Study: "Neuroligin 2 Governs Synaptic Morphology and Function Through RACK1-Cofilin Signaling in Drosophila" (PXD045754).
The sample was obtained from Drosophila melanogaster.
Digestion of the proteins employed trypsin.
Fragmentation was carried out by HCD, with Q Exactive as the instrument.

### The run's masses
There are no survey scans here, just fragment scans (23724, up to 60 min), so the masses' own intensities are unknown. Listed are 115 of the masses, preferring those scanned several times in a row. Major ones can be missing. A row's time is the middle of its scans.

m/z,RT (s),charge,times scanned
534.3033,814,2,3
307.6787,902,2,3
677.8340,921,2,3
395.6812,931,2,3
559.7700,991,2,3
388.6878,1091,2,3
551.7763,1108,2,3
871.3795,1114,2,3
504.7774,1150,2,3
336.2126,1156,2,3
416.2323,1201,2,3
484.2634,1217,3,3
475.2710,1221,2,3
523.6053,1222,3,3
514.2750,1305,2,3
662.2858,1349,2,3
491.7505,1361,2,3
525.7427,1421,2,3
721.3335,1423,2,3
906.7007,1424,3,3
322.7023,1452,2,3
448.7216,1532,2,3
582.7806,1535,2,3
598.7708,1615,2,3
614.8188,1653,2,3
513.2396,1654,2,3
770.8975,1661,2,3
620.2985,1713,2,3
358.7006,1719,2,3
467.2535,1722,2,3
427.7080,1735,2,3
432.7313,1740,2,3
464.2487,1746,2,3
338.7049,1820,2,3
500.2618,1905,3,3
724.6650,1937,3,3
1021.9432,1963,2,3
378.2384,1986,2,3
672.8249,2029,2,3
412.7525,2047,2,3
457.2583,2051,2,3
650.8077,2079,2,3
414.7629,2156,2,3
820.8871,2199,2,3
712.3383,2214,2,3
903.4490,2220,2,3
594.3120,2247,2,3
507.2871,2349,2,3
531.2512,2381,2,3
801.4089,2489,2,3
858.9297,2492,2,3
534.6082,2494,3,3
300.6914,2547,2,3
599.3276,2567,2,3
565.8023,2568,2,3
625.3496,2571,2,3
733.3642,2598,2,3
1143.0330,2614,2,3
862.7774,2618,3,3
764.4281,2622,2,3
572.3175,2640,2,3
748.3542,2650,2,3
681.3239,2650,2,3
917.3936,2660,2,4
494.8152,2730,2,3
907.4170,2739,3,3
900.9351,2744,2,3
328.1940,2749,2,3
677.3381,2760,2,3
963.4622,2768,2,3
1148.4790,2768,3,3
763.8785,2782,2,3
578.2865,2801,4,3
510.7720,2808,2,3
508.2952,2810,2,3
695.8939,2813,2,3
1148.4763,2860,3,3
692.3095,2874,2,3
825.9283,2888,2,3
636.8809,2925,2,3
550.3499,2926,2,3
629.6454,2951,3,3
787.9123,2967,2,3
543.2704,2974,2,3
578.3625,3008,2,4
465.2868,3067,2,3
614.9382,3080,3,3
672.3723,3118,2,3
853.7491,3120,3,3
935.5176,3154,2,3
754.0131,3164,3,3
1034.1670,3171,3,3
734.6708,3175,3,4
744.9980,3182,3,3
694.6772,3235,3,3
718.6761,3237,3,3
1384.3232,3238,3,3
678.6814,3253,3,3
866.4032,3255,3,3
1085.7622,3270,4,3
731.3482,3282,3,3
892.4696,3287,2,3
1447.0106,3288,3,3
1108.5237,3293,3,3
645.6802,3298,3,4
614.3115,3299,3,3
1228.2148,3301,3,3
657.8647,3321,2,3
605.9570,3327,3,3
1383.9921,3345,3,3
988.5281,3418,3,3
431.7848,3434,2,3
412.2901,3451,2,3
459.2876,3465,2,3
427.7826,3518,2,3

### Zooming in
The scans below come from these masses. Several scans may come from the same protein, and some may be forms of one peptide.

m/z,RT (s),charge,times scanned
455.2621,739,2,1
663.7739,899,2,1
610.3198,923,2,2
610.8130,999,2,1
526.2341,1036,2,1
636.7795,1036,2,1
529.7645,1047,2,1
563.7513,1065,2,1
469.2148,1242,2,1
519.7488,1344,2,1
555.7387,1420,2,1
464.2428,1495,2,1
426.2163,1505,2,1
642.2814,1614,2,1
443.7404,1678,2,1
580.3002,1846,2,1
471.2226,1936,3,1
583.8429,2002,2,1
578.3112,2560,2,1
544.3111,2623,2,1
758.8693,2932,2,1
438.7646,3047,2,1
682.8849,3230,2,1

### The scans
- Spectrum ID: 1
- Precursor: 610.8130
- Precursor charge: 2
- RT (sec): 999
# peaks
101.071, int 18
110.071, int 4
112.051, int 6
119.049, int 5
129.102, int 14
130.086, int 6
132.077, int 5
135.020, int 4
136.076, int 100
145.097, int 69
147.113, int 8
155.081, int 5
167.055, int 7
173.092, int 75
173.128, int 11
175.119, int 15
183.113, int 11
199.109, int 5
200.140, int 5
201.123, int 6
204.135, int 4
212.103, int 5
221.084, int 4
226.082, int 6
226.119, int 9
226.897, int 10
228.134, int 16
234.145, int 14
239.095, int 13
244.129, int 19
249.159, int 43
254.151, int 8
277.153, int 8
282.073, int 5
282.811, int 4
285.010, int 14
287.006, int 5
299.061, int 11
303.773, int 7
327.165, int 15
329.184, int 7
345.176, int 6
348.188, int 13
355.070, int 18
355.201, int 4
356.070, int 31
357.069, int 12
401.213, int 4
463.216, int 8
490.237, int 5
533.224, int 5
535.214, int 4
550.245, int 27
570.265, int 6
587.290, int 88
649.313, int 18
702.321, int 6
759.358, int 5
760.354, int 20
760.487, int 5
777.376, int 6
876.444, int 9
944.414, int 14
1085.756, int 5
Assignment: TAATVQVSN[Deamidated]NSK
Estimated confidence: fairly confident
Other contenders: TAATVQVSNN[Deamidated]SK (doubtful)
Protein: Phosrestin-1 (Arr2, P19107)
Explained peaks, taking the likeliest candidate: [(101.071, "immonium Q"), (129.102, "y1-H2O"), (130.086, "y1-NH3"), (145.097, "a2"), (147.113, "y1"), (155.081, "b2-H2O"), (173.092, "b2"), (226.119, "b3-H2O"), (234.145, "y2"), (244.129, "b3"), (327.165, "b4-H2O"), (329.184, "int TVQ"), (345.176, "b4"), (348.188, "y3"), (463.216, "y4"), (533.224, "y5-NH3"), (550.245, "y5"), (649.313, "y6"), (759.358, "y7-H2O"), (760.354, "y7-NH3"), (777.376, "y7"), (876.444, "y8")]

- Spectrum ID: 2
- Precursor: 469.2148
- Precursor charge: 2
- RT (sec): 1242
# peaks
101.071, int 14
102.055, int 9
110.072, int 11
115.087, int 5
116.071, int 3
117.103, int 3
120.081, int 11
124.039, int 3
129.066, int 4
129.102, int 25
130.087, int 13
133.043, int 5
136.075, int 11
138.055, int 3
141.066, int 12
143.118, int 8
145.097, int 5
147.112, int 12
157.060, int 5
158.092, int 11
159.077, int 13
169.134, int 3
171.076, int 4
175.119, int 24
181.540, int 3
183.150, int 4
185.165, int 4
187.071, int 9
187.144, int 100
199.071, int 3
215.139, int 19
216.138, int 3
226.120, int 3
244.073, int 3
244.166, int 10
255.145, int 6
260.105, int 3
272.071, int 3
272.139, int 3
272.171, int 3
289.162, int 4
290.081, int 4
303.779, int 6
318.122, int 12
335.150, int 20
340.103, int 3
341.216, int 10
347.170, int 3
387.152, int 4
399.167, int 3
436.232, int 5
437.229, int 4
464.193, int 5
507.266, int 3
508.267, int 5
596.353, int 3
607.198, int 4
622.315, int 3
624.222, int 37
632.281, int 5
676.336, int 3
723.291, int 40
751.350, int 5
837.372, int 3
Assignment: TLVC[Carbamidomethyl]EC[Carbamidomethyl]R
Estimated confidence: confident
Protein: Laminin subunit gamma-1 (LanB2, P15215)
Explained peaks: [(102.055, "immonium E"), (133.043, "immonium C(cam)"), (158.092, "y1-NH3"), (175.119, "y1"), (187.144, "a2"), (215.139, "b2"), (260.105, "int VC[Carbamidomethyl]"), (272.071, "int C[Carbamidomethyl]E-H2O"), (290.081, "int C[Carbamidomethyl]E"), (318.122, "y2-NH3"), (335.150, "y2"), (464.193, "y3"), (607.198, "y4-NH3"), (624.222, "y4"), (723.291, "y5")]

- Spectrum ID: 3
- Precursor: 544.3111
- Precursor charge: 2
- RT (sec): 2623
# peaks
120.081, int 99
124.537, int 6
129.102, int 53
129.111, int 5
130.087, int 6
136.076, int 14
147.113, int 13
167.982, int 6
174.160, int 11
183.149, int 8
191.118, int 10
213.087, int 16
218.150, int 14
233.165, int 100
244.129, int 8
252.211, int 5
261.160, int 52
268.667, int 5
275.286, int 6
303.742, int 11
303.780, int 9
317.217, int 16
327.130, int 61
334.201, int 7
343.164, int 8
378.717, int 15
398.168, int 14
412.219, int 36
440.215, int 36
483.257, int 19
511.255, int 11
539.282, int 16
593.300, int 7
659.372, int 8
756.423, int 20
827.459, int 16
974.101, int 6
Assignment: IFAPDNIVAK
Estimated confidence: confident
Protein: Large ribosomal subunit protein eL20 (RpL18A, P41093)
Explained peaks: [(120.081, "immonium F"), (129.102, "y1-H2O"), (130.087, "y1-NH3"), (147.113, "y1"), (213.087, "int PD"), (218.150, "y2"), (233.165, "a2"), (261.160, "b2"), (317.217, "y3"), (327.130, "int PDN"), (343.164, "int DNI"), (378.717, "y7²⁺"), (398.168, "int APDN"), (440.215, "int PDNI"), (539.282, "int PDNIV"), (659.372, "y6"), (756.423, "y7"), (827.459, "y8")]

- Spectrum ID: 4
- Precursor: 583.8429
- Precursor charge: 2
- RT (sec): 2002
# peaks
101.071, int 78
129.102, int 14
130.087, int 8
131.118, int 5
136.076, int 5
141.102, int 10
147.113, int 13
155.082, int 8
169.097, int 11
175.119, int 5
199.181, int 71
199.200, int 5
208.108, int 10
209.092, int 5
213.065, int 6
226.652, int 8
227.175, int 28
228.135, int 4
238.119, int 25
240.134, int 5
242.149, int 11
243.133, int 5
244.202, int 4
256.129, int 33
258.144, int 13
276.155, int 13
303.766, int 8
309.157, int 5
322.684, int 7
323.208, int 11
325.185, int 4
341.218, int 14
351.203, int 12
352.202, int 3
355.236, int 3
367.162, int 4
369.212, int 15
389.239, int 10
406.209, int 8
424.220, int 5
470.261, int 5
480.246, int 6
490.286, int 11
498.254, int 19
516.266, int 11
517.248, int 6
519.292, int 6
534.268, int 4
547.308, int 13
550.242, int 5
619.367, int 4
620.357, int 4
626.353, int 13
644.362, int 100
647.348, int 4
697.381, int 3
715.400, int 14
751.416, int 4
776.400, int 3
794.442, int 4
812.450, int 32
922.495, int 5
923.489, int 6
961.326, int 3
Assignment: LLQPAPGTIEK
Estimated confidence: confident
Protein: Phosrestin-1 (Arr2, P19107)
Explained peaks: [(101.071, "immonium Q"), (129.102, "y1-H2O"), (130.087, "y1-NH3"), (141.102, "int PA-CO"), (147.113, "y1"), (155.082, "int PG"), (169.097, "int PA"), (199.181, "a2"), (227.175, "b2"), (238.119, "int PGT-H2O"), (242.149, "int LQ"), (243.133, "int IE"), (256.129, "int PGT"), (258.144, "y2-H2O"), (276.155, "y2"), (322.684, "y6²⁺"), (355.236, "b3"), (369.212, "int PGTI"), (389.239, "y3"), (424.220, "int PAPGT"), (490.286, "y4"), (498.254, "int PGTIE"), (547.308, "y5"), (626.353, "y6-H2O"), (644.362, "y6"), (697.381, "y7-H2O"), (715.400, "y7"), (794.442, "y8-H2O"), (812.450, "y8"), (922.495, "y9-H2O"), (923.489, "y9-NH3")]

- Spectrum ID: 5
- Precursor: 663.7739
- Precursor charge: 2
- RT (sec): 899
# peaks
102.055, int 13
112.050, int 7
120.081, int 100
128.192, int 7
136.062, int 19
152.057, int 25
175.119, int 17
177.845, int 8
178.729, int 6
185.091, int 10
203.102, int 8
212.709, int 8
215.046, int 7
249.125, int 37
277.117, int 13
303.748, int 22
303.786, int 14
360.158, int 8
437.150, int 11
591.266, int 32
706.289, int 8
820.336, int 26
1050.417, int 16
Assignment: FETENDC[Carbamidomethyl]QQR
Estimated confidence: confident
Protein: Papilin (Ppn, Q868Z9)
Explained peaks: [(102.055, "immonium E"), (120.081, "immonium F"), (175.119, "y1"), (249.125, "a2"), (277.117, "b2"), (360.158, "b3-H2O"), (591.266, "y4"), (706.289, "y5"), (820.336, "y6"), (1050.417, "y8")]

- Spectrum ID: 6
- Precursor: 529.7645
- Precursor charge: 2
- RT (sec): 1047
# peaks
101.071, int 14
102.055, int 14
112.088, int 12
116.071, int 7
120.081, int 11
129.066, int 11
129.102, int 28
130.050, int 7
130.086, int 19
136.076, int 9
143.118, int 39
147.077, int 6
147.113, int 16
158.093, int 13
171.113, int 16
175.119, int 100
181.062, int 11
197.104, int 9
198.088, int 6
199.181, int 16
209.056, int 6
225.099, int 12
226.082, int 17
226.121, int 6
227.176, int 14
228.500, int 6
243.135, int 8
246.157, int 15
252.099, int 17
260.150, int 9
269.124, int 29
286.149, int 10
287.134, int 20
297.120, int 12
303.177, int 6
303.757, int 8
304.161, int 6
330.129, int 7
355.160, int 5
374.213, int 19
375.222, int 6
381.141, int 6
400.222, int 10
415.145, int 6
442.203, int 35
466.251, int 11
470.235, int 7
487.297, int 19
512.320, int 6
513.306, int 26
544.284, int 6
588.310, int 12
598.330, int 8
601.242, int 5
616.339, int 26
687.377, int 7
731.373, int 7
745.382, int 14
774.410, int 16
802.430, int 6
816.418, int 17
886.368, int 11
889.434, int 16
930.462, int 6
Assignment: QNAEEIAQR
Estimated confidence: confident
Protein: NAD kinase 2, mitochondrial (Nadk2, A0A0B4KEG0)
Explained peaks: [(101.071, "a1"), (102.055, "immonium E"), (112.088, "immonium R-NH3"), (158.093, "y1-NH3"), (175.119, "y1"), (225.099, "b2-H2O"), (226.082, "b2-NH3"), (286.149, "a3"), (297.120, "b3-NH3"), (303.177, "y2"), (330.129, "int AEE"), (374.213, "y3"), (487.297, "y4"), (598.330, "y5-H2O"), (616.339, "y5"), (745.382, "y6"), (816.418, "y7"), (930.462, "y8")]

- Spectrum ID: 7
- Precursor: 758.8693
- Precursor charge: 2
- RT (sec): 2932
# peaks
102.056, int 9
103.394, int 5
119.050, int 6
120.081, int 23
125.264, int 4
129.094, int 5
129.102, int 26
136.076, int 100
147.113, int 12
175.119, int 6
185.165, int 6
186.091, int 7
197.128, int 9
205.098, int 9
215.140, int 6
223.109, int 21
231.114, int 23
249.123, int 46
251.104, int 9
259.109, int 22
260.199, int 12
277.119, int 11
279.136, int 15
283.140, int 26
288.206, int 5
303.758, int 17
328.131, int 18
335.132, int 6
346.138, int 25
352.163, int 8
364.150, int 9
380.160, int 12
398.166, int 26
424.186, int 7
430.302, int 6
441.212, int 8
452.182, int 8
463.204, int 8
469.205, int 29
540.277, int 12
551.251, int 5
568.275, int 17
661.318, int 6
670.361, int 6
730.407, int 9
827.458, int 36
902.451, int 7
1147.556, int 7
Assignment: EFSYYPGQDAVLK
Estimated confidence: confident
Protein: UDP-glucuronosyltransferase (Ugt49B1, Q9W2J4)
Explained peaks: [(102.056, "a1"), (120.081, "immonium F"), (129.102, "y1-H2O"), (136.076, "immonium Y"), (147.113, "y1"), (223.109, "int SY-CO"), (249.123, "a2"), (251.104, "int SY"), (259.109, "b2-H2O"), (260.199, "y2"), (277.119, "b2"), (283.140, "int PGQ"), (346.138, "b3-H2O"), (364.150, "b3"), (398.166, "int PGQD"), (424.186, "int YYP"), (430.302, "y4"), (469.205, "int PGQDA"), (568.275, "int PGQDAV"), (730.407, "y7"), (827.458, "y8")]

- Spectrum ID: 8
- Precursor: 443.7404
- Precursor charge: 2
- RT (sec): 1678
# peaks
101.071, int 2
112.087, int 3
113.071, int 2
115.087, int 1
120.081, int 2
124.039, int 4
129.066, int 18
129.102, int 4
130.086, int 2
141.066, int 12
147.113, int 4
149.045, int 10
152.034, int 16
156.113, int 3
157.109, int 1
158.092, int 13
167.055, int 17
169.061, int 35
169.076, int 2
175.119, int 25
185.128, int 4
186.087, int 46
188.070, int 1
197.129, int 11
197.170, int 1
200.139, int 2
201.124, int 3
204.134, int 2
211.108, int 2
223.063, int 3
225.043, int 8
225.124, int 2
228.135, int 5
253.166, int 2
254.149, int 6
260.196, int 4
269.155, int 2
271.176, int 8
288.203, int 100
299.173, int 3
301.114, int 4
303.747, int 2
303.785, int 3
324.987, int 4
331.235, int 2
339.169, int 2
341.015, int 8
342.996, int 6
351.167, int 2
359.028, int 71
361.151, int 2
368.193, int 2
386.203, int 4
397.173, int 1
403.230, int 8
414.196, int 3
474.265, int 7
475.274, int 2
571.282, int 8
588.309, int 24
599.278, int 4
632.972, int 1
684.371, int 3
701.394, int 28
Assignment: QGEQVGIR
Estimated confidence: doubtful
Other contenders: GQLDGIQR (doubtful)
Protein: LD23292p (Mcr, Q9VLT3), if the peptide is right
Explained peaks, taking the likeliest candidate: [(101.071, "a1"), (112.087, "immonium R-NH3"), (157.109, "y1-H2O"), (158.092, "a2"), (169.061, "b2-NH3"), (175.119, "y1"), (186.087, "b2"), (200.139, "int QV-CO"), (228.135, "int QV"), (271.176, "y2-NH3"), (288.203, "y2"), (414.196, "int GEQV"), (571.282, "a6"), (599.278, "b6"), (684.371, "y6-NH3"), (701.394, "y6")]

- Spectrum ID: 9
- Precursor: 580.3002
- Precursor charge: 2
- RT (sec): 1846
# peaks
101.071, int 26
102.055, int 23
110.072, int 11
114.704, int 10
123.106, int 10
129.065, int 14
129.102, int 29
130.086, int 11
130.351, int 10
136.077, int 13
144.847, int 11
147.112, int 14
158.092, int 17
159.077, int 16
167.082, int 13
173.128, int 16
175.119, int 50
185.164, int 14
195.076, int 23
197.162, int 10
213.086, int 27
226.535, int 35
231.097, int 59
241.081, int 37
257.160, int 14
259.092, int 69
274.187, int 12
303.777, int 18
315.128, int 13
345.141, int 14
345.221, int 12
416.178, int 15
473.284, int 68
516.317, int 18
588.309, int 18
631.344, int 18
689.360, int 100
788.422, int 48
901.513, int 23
Assignment: EELVTDQAVR
Estimated confidence: confident
Protein: Protein krasavietz (kra, Q9VNE2)
Explained peaks: [(101.071, "immonium Q"), (102.055, "a1"), (158.092, "y1-NH3"), (175.119, "y1"), (231.097, "a2"), (241.081, "b2-H2O"), (257.160, "y2-NH3"), (259.092, "b2"), (274.187, "y2"), (315.128, "int DQA"), (345.141, "int TDQ"), (345.221, "y3"), (416.178, "int TDQA"), (473.284, "y4"), (588.309, "y5"), (689.360, "y6"), (788.422, "y7"), (901.513, "y8")]

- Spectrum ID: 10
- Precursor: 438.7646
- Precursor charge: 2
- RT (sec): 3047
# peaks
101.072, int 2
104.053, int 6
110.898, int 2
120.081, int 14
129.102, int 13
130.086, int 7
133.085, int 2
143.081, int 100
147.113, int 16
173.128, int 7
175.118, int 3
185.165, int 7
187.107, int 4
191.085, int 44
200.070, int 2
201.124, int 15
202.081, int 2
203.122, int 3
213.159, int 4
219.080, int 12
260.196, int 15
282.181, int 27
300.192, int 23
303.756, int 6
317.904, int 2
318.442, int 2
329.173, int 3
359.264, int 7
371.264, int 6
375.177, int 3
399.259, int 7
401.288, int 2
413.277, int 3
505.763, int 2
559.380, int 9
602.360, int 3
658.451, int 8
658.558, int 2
Assignment: SMVSLVIK
Estimated confidence: confident
Protein: Phosrestin-1 (Arr2, P19107)
Explained peaks: [(104.053, "immonium M"), (129.102, "y1-H2O"), (130.086, "y1-NH3"), (147.113, "y1"), (191.085, "a2"), (219.080, "b2"), (260.196, "y2"), (282.181, "int VSL-H2O"), (300.192, "int VSL"), (359.264, "y3"), (399.259, "int VSLV"), (413.277, "int SLVI"), (559.380, "y5"), (658.451, "y6")]

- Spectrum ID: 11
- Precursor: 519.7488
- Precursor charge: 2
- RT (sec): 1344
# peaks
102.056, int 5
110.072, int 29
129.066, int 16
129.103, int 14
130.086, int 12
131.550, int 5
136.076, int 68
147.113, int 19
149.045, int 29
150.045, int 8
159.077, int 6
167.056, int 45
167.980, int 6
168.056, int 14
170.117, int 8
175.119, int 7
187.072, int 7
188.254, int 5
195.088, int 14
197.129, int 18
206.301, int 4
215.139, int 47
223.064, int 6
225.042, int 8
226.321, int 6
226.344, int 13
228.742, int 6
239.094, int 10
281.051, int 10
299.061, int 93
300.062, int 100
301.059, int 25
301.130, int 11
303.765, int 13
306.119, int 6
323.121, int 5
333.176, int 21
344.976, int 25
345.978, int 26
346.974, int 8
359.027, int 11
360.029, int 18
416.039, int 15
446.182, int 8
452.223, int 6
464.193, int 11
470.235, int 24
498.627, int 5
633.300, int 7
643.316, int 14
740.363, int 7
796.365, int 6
Assignment: EIYYHGEK
Estimated confidence: fairly confident
Protein: Phosrestin-1 (Arr2, P19107)
Explained peaks: [(102.056, "a1"), (110.072, "immonium H"), (129.103, "y1-H2O"), (130.086, "y1-NH3"), (136.076, "immonium Y"), (147.113, "y1"), (215.139, "a2"), (333.176, "y3"), (452.223, "y4-H2O"), (464.193, "int YYH"), (470.235, "y4"), (633.300, "y5"), (796.365, "y6")]

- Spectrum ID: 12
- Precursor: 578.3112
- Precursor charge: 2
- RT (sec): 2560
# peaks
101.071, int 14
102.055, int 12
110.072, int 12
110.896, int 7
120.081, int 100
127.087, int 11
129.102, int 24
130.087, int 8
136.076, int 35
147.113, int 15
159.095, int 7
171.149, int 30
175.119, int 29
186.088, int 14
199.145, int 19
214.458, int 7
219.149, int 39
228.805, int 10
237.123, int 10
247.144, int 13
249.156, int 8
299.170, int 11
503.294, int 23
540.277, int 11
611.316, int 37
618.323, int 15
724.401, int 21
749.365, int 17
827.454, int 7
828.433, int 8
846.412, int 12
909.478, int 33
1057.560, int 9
Assignment: VFGQLATTYR
Estimated confidence: confident
Protein: Phosrestin-1 (Arr2, P19107)
Explained peaks: [(101.071, "immonium Q"), (120.081, "immonium F"), (136.076, "immonium Y"), (175.119, "y1"), (186.088, "int GQ"), (219.149, "a2"), (247.144, "b2"), (299.170, "int GQL"), (540.277, "y4"), (611.316, "y5"), (724.401, "y6"), (909.478, "y8")]

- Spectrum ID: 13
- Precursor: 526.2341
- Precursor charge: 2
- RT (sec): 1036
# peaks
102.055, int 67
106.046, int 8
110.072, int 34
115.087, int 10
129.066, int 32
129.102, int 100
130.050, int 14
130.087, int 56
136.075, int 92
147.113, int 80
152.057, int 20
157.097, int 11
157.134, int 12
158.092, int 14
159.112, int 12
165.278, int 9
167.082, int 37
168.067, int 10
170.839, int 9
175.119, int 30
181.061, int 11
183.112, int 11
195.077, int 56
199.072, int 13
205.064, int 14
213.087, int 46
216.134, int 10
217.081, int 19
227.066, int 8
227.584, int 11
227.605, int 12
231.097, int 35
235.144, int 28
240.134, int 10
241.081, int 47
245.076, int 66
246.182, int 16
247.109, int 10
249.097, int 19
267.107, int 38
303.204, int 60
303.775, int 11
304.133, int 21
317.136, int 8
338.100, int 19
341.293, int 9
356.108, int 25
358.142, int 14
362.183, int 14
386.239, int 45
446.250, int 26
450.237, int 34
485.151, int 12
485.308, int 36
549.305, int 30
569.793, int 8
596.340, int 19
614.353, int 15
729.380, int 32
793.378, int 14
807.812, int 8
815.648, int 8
Assignment: EEDEVM[Oxidation]GVK
Estimated confidence: confident
Protein: Phosrestin-1 (Arr2, P19107)
Explained peaks: [(102.055, "a1"), (129.102, "y1-H2O"), (130.087, "y1-NH3"), (147.113, "y1"), (231.097, "a2"), (241.081, "b2-H2O"), (246.182, "y2"), (303.204, "y3"), (304.133, "int VM[Oxidation]G"), (356.108, "b3-H2O"), (386.239, "y4-CH4SO"), (450.237, "y4"), (485.151, "b4-H2O"), (485.308, "y5-CH4SO"), (549.305, "y5"), (614.353, "y6-CH4SO"), (729.380, "y7-CH4SO"), (793.378, "y7")]

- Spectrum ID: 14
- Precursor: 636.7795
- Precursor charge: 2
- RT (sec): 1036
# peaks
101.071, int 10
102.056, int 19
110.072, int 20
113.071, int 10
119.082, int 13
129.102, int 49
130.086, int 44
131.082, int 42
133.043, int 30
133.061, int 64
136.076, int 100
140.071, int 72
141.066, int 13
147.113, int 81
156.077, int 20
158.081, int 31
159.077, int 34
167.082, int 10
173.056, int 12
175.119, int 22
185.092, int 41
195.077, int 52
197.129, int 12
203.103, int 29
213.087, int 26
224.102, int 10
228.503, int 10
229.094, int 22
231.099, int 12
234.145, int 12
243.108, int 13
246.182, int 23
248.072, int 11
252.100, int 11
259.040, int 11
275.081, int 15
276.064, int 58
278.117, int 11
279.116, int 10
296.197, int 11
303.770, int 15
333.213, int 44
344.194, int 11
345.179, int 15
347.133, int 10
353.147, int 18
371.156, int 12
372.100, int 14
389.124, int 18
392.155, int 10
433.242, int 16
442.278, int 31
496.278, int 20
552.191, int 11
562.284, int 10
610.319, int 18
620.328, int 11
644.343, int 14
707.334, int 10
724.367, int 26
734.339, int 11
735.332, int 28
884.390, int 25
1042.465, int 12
Assignment: ETGTC[Carbamidomethyl]NNYSVK
Estimated confidence: confident
Protein: Papilin (Ppn, Q868Z9)
Explained peaks: [(102.056, "a1"), (129.102, "y1-H2O"), (130.086, "y1-NH3"), (133.043, "immonium C(cam)"), (136.076, "immonium Y"), (147.113, "y1"), (203.103, "a2"), (213.087, "b2-H2O"), (231.099, "b2"), (246.182, "y2"), (333.213, "y3"), (371.156, "b4-H2O"), (389.124, "int C[Carbamidomethyl]NN"), (392.155, "int NNY"), (496.278, "y4"), (552.191, "int C[Carbamidomethyl]NNY"), (610.319, "y5"), (707.334, "y6-NH3"), (724.367, "y6"), (884.390, "y7"), (1042.465, "y9")]

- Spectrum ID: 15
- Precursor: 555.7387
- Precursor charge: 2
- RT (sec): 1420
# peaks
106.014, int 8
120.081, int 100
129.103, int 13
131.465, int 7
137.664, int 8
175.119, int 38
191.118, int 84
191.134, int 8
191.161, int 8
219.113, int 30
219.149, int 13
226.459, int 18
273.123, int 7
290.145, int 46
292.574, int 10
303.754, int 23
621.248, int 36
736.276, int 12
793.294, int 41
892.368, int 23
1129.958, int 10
Assignment: AFVGDSEDDR
Estimated confidence: confident
Protein: Phosrestin-1 (Arr2, P19107)
Explained peaks: [(120.081, "immonium F"), (175.119, "y1"), (191.118, "a2"), (219.113, "b2"), (273.123, "y2-NH3"), (290.145, "y2"), (621.248, "y5"), (736.276, "y6"), (793.294, "y7"), (892.368, "y8")]

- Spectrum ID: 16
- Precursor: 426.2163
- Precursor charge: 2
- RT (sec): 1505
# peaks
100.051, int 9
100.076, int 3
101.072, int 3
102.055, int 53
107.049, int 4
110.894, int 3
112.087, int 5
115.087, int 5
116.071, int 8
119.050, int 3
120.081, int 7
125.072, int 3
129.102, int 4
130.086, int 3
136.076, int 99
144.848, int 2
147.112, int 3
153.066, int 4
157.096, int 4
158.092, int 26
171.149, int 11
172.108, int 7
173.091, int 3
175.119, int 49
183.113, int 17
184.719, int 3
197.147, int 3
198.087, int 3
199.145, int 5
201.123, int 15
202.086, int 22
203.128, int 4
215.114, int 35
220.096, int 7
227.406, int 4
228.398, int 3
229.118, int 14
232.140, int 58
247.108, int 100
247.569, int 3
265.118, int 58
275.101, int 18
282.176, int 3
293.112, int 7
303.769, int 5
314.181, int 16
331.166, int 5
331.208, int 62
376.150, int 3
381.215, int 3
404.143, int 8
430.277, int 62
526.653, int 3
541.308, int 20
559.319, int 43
Assignment: EYEVVGR
Estimated confidence: confident
Protein: Large ribosomal subunit protein eL20 (RpL18A, P41093)
Explained peaks: [(102.055, "a1"), (112.087, "immonium R-NH3"), (129.102, "int VG-CO"), (136.076, "immonium Y"), (157.096, "int VG"), (158.092, "y1-NH3"), (171.149, "int VV-CO"), (175.119, "y1"), (199.145, "int VV"), (201.123, "int EV-CO"), (215.114, "y2-NH3"), (229.118, "int EV"), (232.140, "y2"), (265.118, "a2"), (275.101, "b2-H2O"), (293.112, "b2"), (314.181, "y3-NH3"), (331.208, "y3"), (404.143, "b3-H2O"), (430.277, "y4"), (541.308, "y5-H2O"), (559.319, "y5")]

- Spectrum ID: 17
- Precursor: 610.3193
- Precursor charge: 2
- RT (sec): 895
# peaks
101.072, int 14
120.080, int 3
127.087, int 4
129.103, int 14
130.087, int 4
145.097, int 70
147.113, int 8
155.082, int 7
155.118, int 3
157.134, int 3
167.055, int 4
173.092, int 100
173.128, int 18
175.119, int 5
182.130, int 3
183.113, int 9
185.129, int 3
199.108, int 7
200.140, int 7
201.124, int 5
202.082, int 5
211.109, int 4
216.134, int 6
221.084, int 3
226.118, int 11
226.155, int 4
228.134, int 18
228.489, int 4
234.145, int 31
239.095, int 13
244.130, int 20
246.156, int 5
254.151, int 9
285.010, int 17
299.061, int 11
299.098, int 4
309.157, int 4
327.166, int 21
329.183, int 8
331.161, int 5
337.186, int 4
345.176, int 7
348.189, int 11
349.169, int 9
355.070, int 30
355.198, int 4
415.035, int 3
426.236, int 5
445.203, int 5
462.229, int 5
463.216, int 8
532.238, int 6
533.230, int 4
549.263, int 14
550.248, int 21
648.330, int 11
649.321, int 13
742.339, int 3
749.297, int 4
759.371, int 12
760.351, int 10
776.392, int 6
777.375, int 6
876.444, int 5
Compared with scan 1, the neutral mass is about 0.99 Da lighter. Recurring here: scan 1's b2, b3, b4, y1, y2 and y3. Moved by the same mass: scan 1's y4 to 462.229, y5 to 549.263, y6 to 648.330, y7 to 776.392.
Assignment: TAATVQVSNNSK
Estimated confidence: confident
Protein: Phosrestin-1 (Arr2, P19107)
Explained peaks: [(101.072, "immonium Q"), (129.103, "y1-H2O"), (130.087, "y1-NH3"), (145.097, "a2"), (147.113, "y1"), (155.082, "b2-H2O"), (173.092, "b2"), (173.128, "int TV-CO"), (183.113, "int TV-H2O"), (200.140, "int VQ-CO"), (201.124, "int TV"), (202.082, "int SN"), (216.134, "a3"), (226.118, "b3-H2O"), (228.134, "int VQ"), (234.145, "y2"), (244.130, "b3"), (327.166, "b4-H2O"), (329.183, "int TVQ"), (331.161, "y3-NH3"), (345.176, "b4"), (348.189, "y3"), (426.236, "b5-H2O"), (445.203, "y4-NH3"), (462.229, "y4"), (532.238, "y5-NH3"), (549.263, "y5"), (648.330, "y6"), (759.371, "y7-NH3"), (776.392, "y7")]

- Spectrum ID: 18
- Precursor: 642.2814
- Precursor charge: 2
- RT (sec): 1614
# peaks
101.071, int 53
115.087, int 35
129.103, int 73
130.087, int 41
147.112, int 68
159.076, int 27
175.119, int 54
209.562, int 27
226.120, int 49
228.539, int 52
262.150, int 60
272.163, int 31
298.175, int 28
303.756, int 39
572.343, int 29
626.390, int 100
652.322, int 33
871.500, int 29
Assignment: no reliable match

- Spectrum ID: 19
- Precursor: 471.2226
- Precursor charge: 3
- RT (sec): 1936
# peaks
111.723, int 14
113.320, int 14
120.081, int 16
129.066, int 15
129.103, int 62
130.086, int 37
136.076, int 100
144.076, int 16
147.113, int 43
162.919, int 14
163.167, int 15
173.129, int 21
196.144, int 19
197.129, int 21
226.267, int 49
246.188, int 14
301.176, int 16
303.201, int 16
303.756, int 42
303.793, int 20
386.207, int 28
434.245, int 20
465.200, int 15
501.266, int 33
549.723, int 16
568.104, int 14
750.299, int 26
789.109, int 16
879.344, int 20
Assignment: YGREEDEVMGVK
Estimated confidence: fairly confident
Protein: Phosrestin-1 (Arr2, P19107)
Explained peaks: [(129.103, "y1-H2O"), (130.086, "y1-NH3"), (136.076, "immonium Y"), (147.113, "y1"), (303.201, "y3"), (434.245, "y4"), (750.299, "b6"), (879.344, "b7")]

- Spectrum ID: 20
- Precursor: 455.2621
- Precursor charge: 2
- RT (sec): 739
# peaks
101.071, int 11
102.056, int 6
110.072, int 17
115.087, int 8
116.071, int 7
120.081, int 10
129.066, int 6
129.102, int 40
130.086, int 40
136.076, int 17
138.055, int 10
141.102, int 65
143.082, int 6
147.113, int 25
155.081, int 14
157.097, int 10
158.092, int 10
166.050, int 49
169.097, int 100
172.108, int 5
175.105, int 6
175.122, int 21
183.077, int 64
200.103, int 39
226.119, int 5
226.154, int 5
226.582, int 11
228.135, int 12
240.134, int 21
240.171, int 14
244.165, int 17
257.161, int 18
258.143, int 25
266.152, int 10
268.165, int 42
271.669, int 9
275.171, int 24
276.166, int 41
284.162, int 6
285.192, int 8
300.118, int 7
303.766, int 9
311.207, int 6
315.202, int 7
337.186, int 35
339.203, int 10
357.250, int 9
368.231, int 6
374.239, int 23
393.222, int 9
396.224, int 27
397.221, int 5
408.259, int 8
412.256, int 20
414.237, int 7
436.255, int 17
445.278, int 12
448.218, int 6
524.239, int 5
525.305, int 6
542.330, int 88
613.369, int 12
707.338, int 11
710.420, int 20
Assignment: AQPAPAVQK
Estimated confidence: confident
Protein: Quaking related 58E-2, isoform A (qkr58E-2, Q9W254)
Explained peaks: [(101.071, "immonium Q"), (129.102, "y1-H2O"), (130.086, "y1-NH3"), (147.113, "y1"), (172.108, "a2"), (183.077, "b2-NH3"), (200.103, "b2"), (240.134, "int APA"), (257.161, "y2-H2O"), (258.143, "y2-NH3"), (266.152, "int PAP"), (268.165, "int PAV"), (271.669, "y5²⁺"), (275.171, "y2"), (337.186, "int PAPA"), (339.203, "int APAV"), (374.239, "y3"), (396.224, "int PAVQ"), (436.255, "int PAPAV"), (445.278, "y4"), (448.218, "b5-NH3"), (525.305, "y5-NH3"), (542.330, "y5"), (613.369, "y6"), (710.420, "y7")]

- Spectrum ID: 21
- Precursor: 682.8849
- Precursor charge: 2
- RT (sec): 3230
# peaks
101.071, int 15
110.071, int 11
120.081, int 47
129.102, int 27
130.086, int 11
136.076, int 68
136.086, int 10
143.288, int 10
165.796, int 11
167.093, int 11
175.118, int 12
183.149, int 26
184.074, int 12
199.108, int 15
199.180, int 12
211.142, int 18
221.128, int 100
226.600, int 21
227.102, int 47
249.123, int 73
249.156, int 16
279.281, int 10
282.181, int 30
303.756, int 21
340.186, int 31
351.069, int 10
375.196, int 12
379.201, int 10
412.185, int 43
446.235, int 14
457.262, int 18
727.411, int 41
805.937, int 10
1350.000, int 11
Assignment: TFYLIPLAANNK
Estimated confidence: fairly confident
Protein: Phosrestin-1 (Arr2, P19107)
Explained peaks: [(120.081, "immonium F"), (129.102, "y1-H2O"), (130.086, "y1-NH3"), (136.076, "immonium Y"), (183.149, "int IP-CO"), (211.142, "int IP"), (221.128, "a2"), (249.123, "b2"), (282.181, "int PLA"), (375.196, "y3"), (412.185, "b3"), (446.235, "y4"), (727.411, "y7")]

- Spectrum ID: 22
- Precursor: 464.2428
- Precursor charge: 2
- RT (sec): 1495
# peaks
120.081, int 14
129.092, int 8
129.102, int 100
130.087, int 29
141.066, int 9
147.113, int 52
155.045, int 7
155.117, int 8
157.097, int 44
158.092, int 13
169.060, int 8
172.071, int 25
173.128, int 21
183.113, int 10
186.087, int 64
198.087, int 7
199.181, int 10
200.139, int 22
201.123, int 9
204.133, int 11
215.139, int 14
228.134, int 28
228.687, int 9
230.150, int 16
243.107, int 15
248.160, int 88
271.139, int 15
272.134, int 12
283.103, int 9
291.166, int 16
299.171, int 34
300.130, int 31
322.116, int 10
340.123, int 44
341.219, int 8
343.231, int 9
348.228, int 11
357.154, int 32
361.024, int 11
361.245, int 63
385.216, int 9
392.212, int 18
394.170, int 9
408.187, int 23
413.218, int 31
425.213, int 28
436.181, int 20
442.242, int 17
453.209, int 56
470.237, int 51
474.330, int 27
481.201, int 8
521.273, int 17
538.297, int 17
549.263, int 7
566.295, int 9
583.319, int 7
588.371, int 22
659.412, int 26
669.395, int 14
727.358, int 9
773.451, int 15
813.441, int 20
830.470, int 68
Assignment: LSSTFTSGK
Estimated confidence: fairly confident
Protein: Cytochrome P450 6a8 (Cyp6a8, Q27593) (or a close relative)
Explained peaks: [(120.081, "immonium F"), (129.102, "y1-H2O"), (130.087, "y1-NH3"), (147.113, "y1"), (173.128, "a2"), (183.113, "b2-H2O"), (201.123, "b2"), (204.133, "y2"), (291.166, "y3"), (392.212, "y4"), (521.273, "y5-H2O"), (727.358, "y7")]

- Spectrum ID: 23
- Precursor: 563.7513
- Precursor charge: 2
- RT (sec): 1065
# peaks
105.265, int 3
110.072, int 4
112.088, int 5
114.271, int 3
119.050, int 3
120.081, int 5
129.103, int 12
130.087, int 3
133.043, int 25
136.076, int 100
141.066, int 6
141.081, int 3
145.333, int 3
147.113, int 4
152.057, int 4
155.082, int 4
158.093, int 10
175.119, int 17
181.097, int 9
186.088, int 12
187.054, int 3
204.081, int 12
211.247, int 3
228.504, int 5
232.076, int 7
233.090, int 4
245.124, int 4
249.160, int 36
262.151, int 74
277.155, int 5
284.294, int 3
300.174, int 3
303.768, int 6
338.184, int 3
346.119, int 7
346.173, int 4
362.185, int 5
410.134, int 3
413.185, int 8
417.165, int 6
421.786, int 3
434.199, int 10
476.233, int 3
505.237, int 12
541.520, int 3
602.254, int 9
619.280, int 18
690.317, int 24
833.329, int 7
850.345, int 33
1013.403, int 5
Assignment: LYC[Carbamidomethyl]ANAGDSR
Estimated confidence: confident
Protein: protein-serine/threonine phosphatase (Cg17746, Q9VZS1)
Explained peaks: [(112.088, "immonium R-NH3"), (133.043, "immonium C(cam)"), (136.076, "immonium Y"), (158.093, "y1-NH3"), (175.119, "y1"), (186.088, "int AN"), (204.081, "int C[Carbamidomethyl]A-CO"), (232.076, "int C[Carbamidomethyl]A"), (245.124, "y2-NH3"), (249.160, "a2"), (262.151, "y2"), (277.155, "b2"), (346.119, "int C[Carbamidomethyl]AN"), (434.199, "y4"), (505.237, "y5"), (602.254, "y6-NH3"), (619.280, "y6"), (690.317, "y7"), (850.345, "y8"), (1013.403, "y9")]

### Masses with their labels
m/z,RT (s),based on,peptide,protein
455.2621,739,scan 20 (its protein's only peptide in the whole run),AQPAPAVQK,qkr58E-2 (rests on one peptide)
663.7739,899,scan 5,FETENDC[Carbamidomethyl]QQR,Ppn
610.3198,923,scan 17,TAATVQVSNNSK,Arr2
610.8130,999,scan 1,TAATVQVSN[Deamidated]NSK (site uncertain),Arr2
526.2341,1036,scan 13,EEDEVM[Oxidation]GVK,Arr2
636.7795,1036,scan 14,ETGTC[Carbamidomethyl]NNYSVK,Ppn
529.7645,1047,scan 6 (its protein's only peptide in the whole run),QNAEEIAQR,Nadk2 (rests on one peptide)
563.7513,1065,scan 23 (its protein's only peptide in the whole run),LYC[Carbamidomethyl]ANAGDSR,protein-serine/threonine phosphatase (Q9VZS1) (rests on one peptide)
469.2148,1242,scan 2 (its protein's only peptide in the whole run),TLVC[Carbamidomethyl]EC[Carbamidomethyl]R,LanB2 (rests on one peptide)
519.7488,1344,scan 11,EIYYHGEK,Arr2
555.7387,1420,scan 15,AFVGDSEDDR,Arr2
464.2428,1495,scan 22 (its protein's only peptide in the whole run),LSSTFTSGK,Cyp6a8 (or a close relative) (rests on one peptide)
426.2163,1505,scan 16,EYEVVGR,RpL18A
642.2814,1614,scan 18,unlabelled,-
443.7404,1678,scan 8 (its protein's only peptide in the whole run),QGEQVGIR (only a guess),"Mcr, if the peptide is right (rests on one peptide)"
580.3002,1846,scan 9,EELVTDQAVR,kra
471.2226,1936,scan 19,YGREEDEVMGVK,Arr2
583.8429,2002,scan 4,LLQPAPGTIEK,Arr2
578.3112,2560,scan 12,VFGQLATTYR,Arr2
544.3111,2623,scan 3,IFAPDNIVAK,RpL18A
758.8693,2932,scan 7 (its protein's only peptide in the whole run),EFSYYPGQDAVLK,Ugt49B1 (rests on one peptide)
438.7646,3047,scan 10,SMVSLVIK,Arr2
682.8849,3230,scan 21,TFYLIPLAANNK,Arr2

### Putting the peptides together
- Scans 1, 4, 10, 11, 12, 13, 15, 17, 19 and 21: 9 peptides of Phosrestin-1 (Arr2, P19107). These scans cover residues 52-73, 146-155, 160-167, 205-224, 271-282 and 345-355 of its 401 residues.
- Scans 3 and 16: 2 peptides of Large ribosomal subunit protein eL20 (RpL18A, P41093). These scans cover residues 9-15 and 32-41 of its 177 residues.
- Scans 5 and 14: 2 peptides of Papilin (Ppn, Q868Z9). These scans cover residues 1617-1627 and 1962-1971 of its 2898 residues.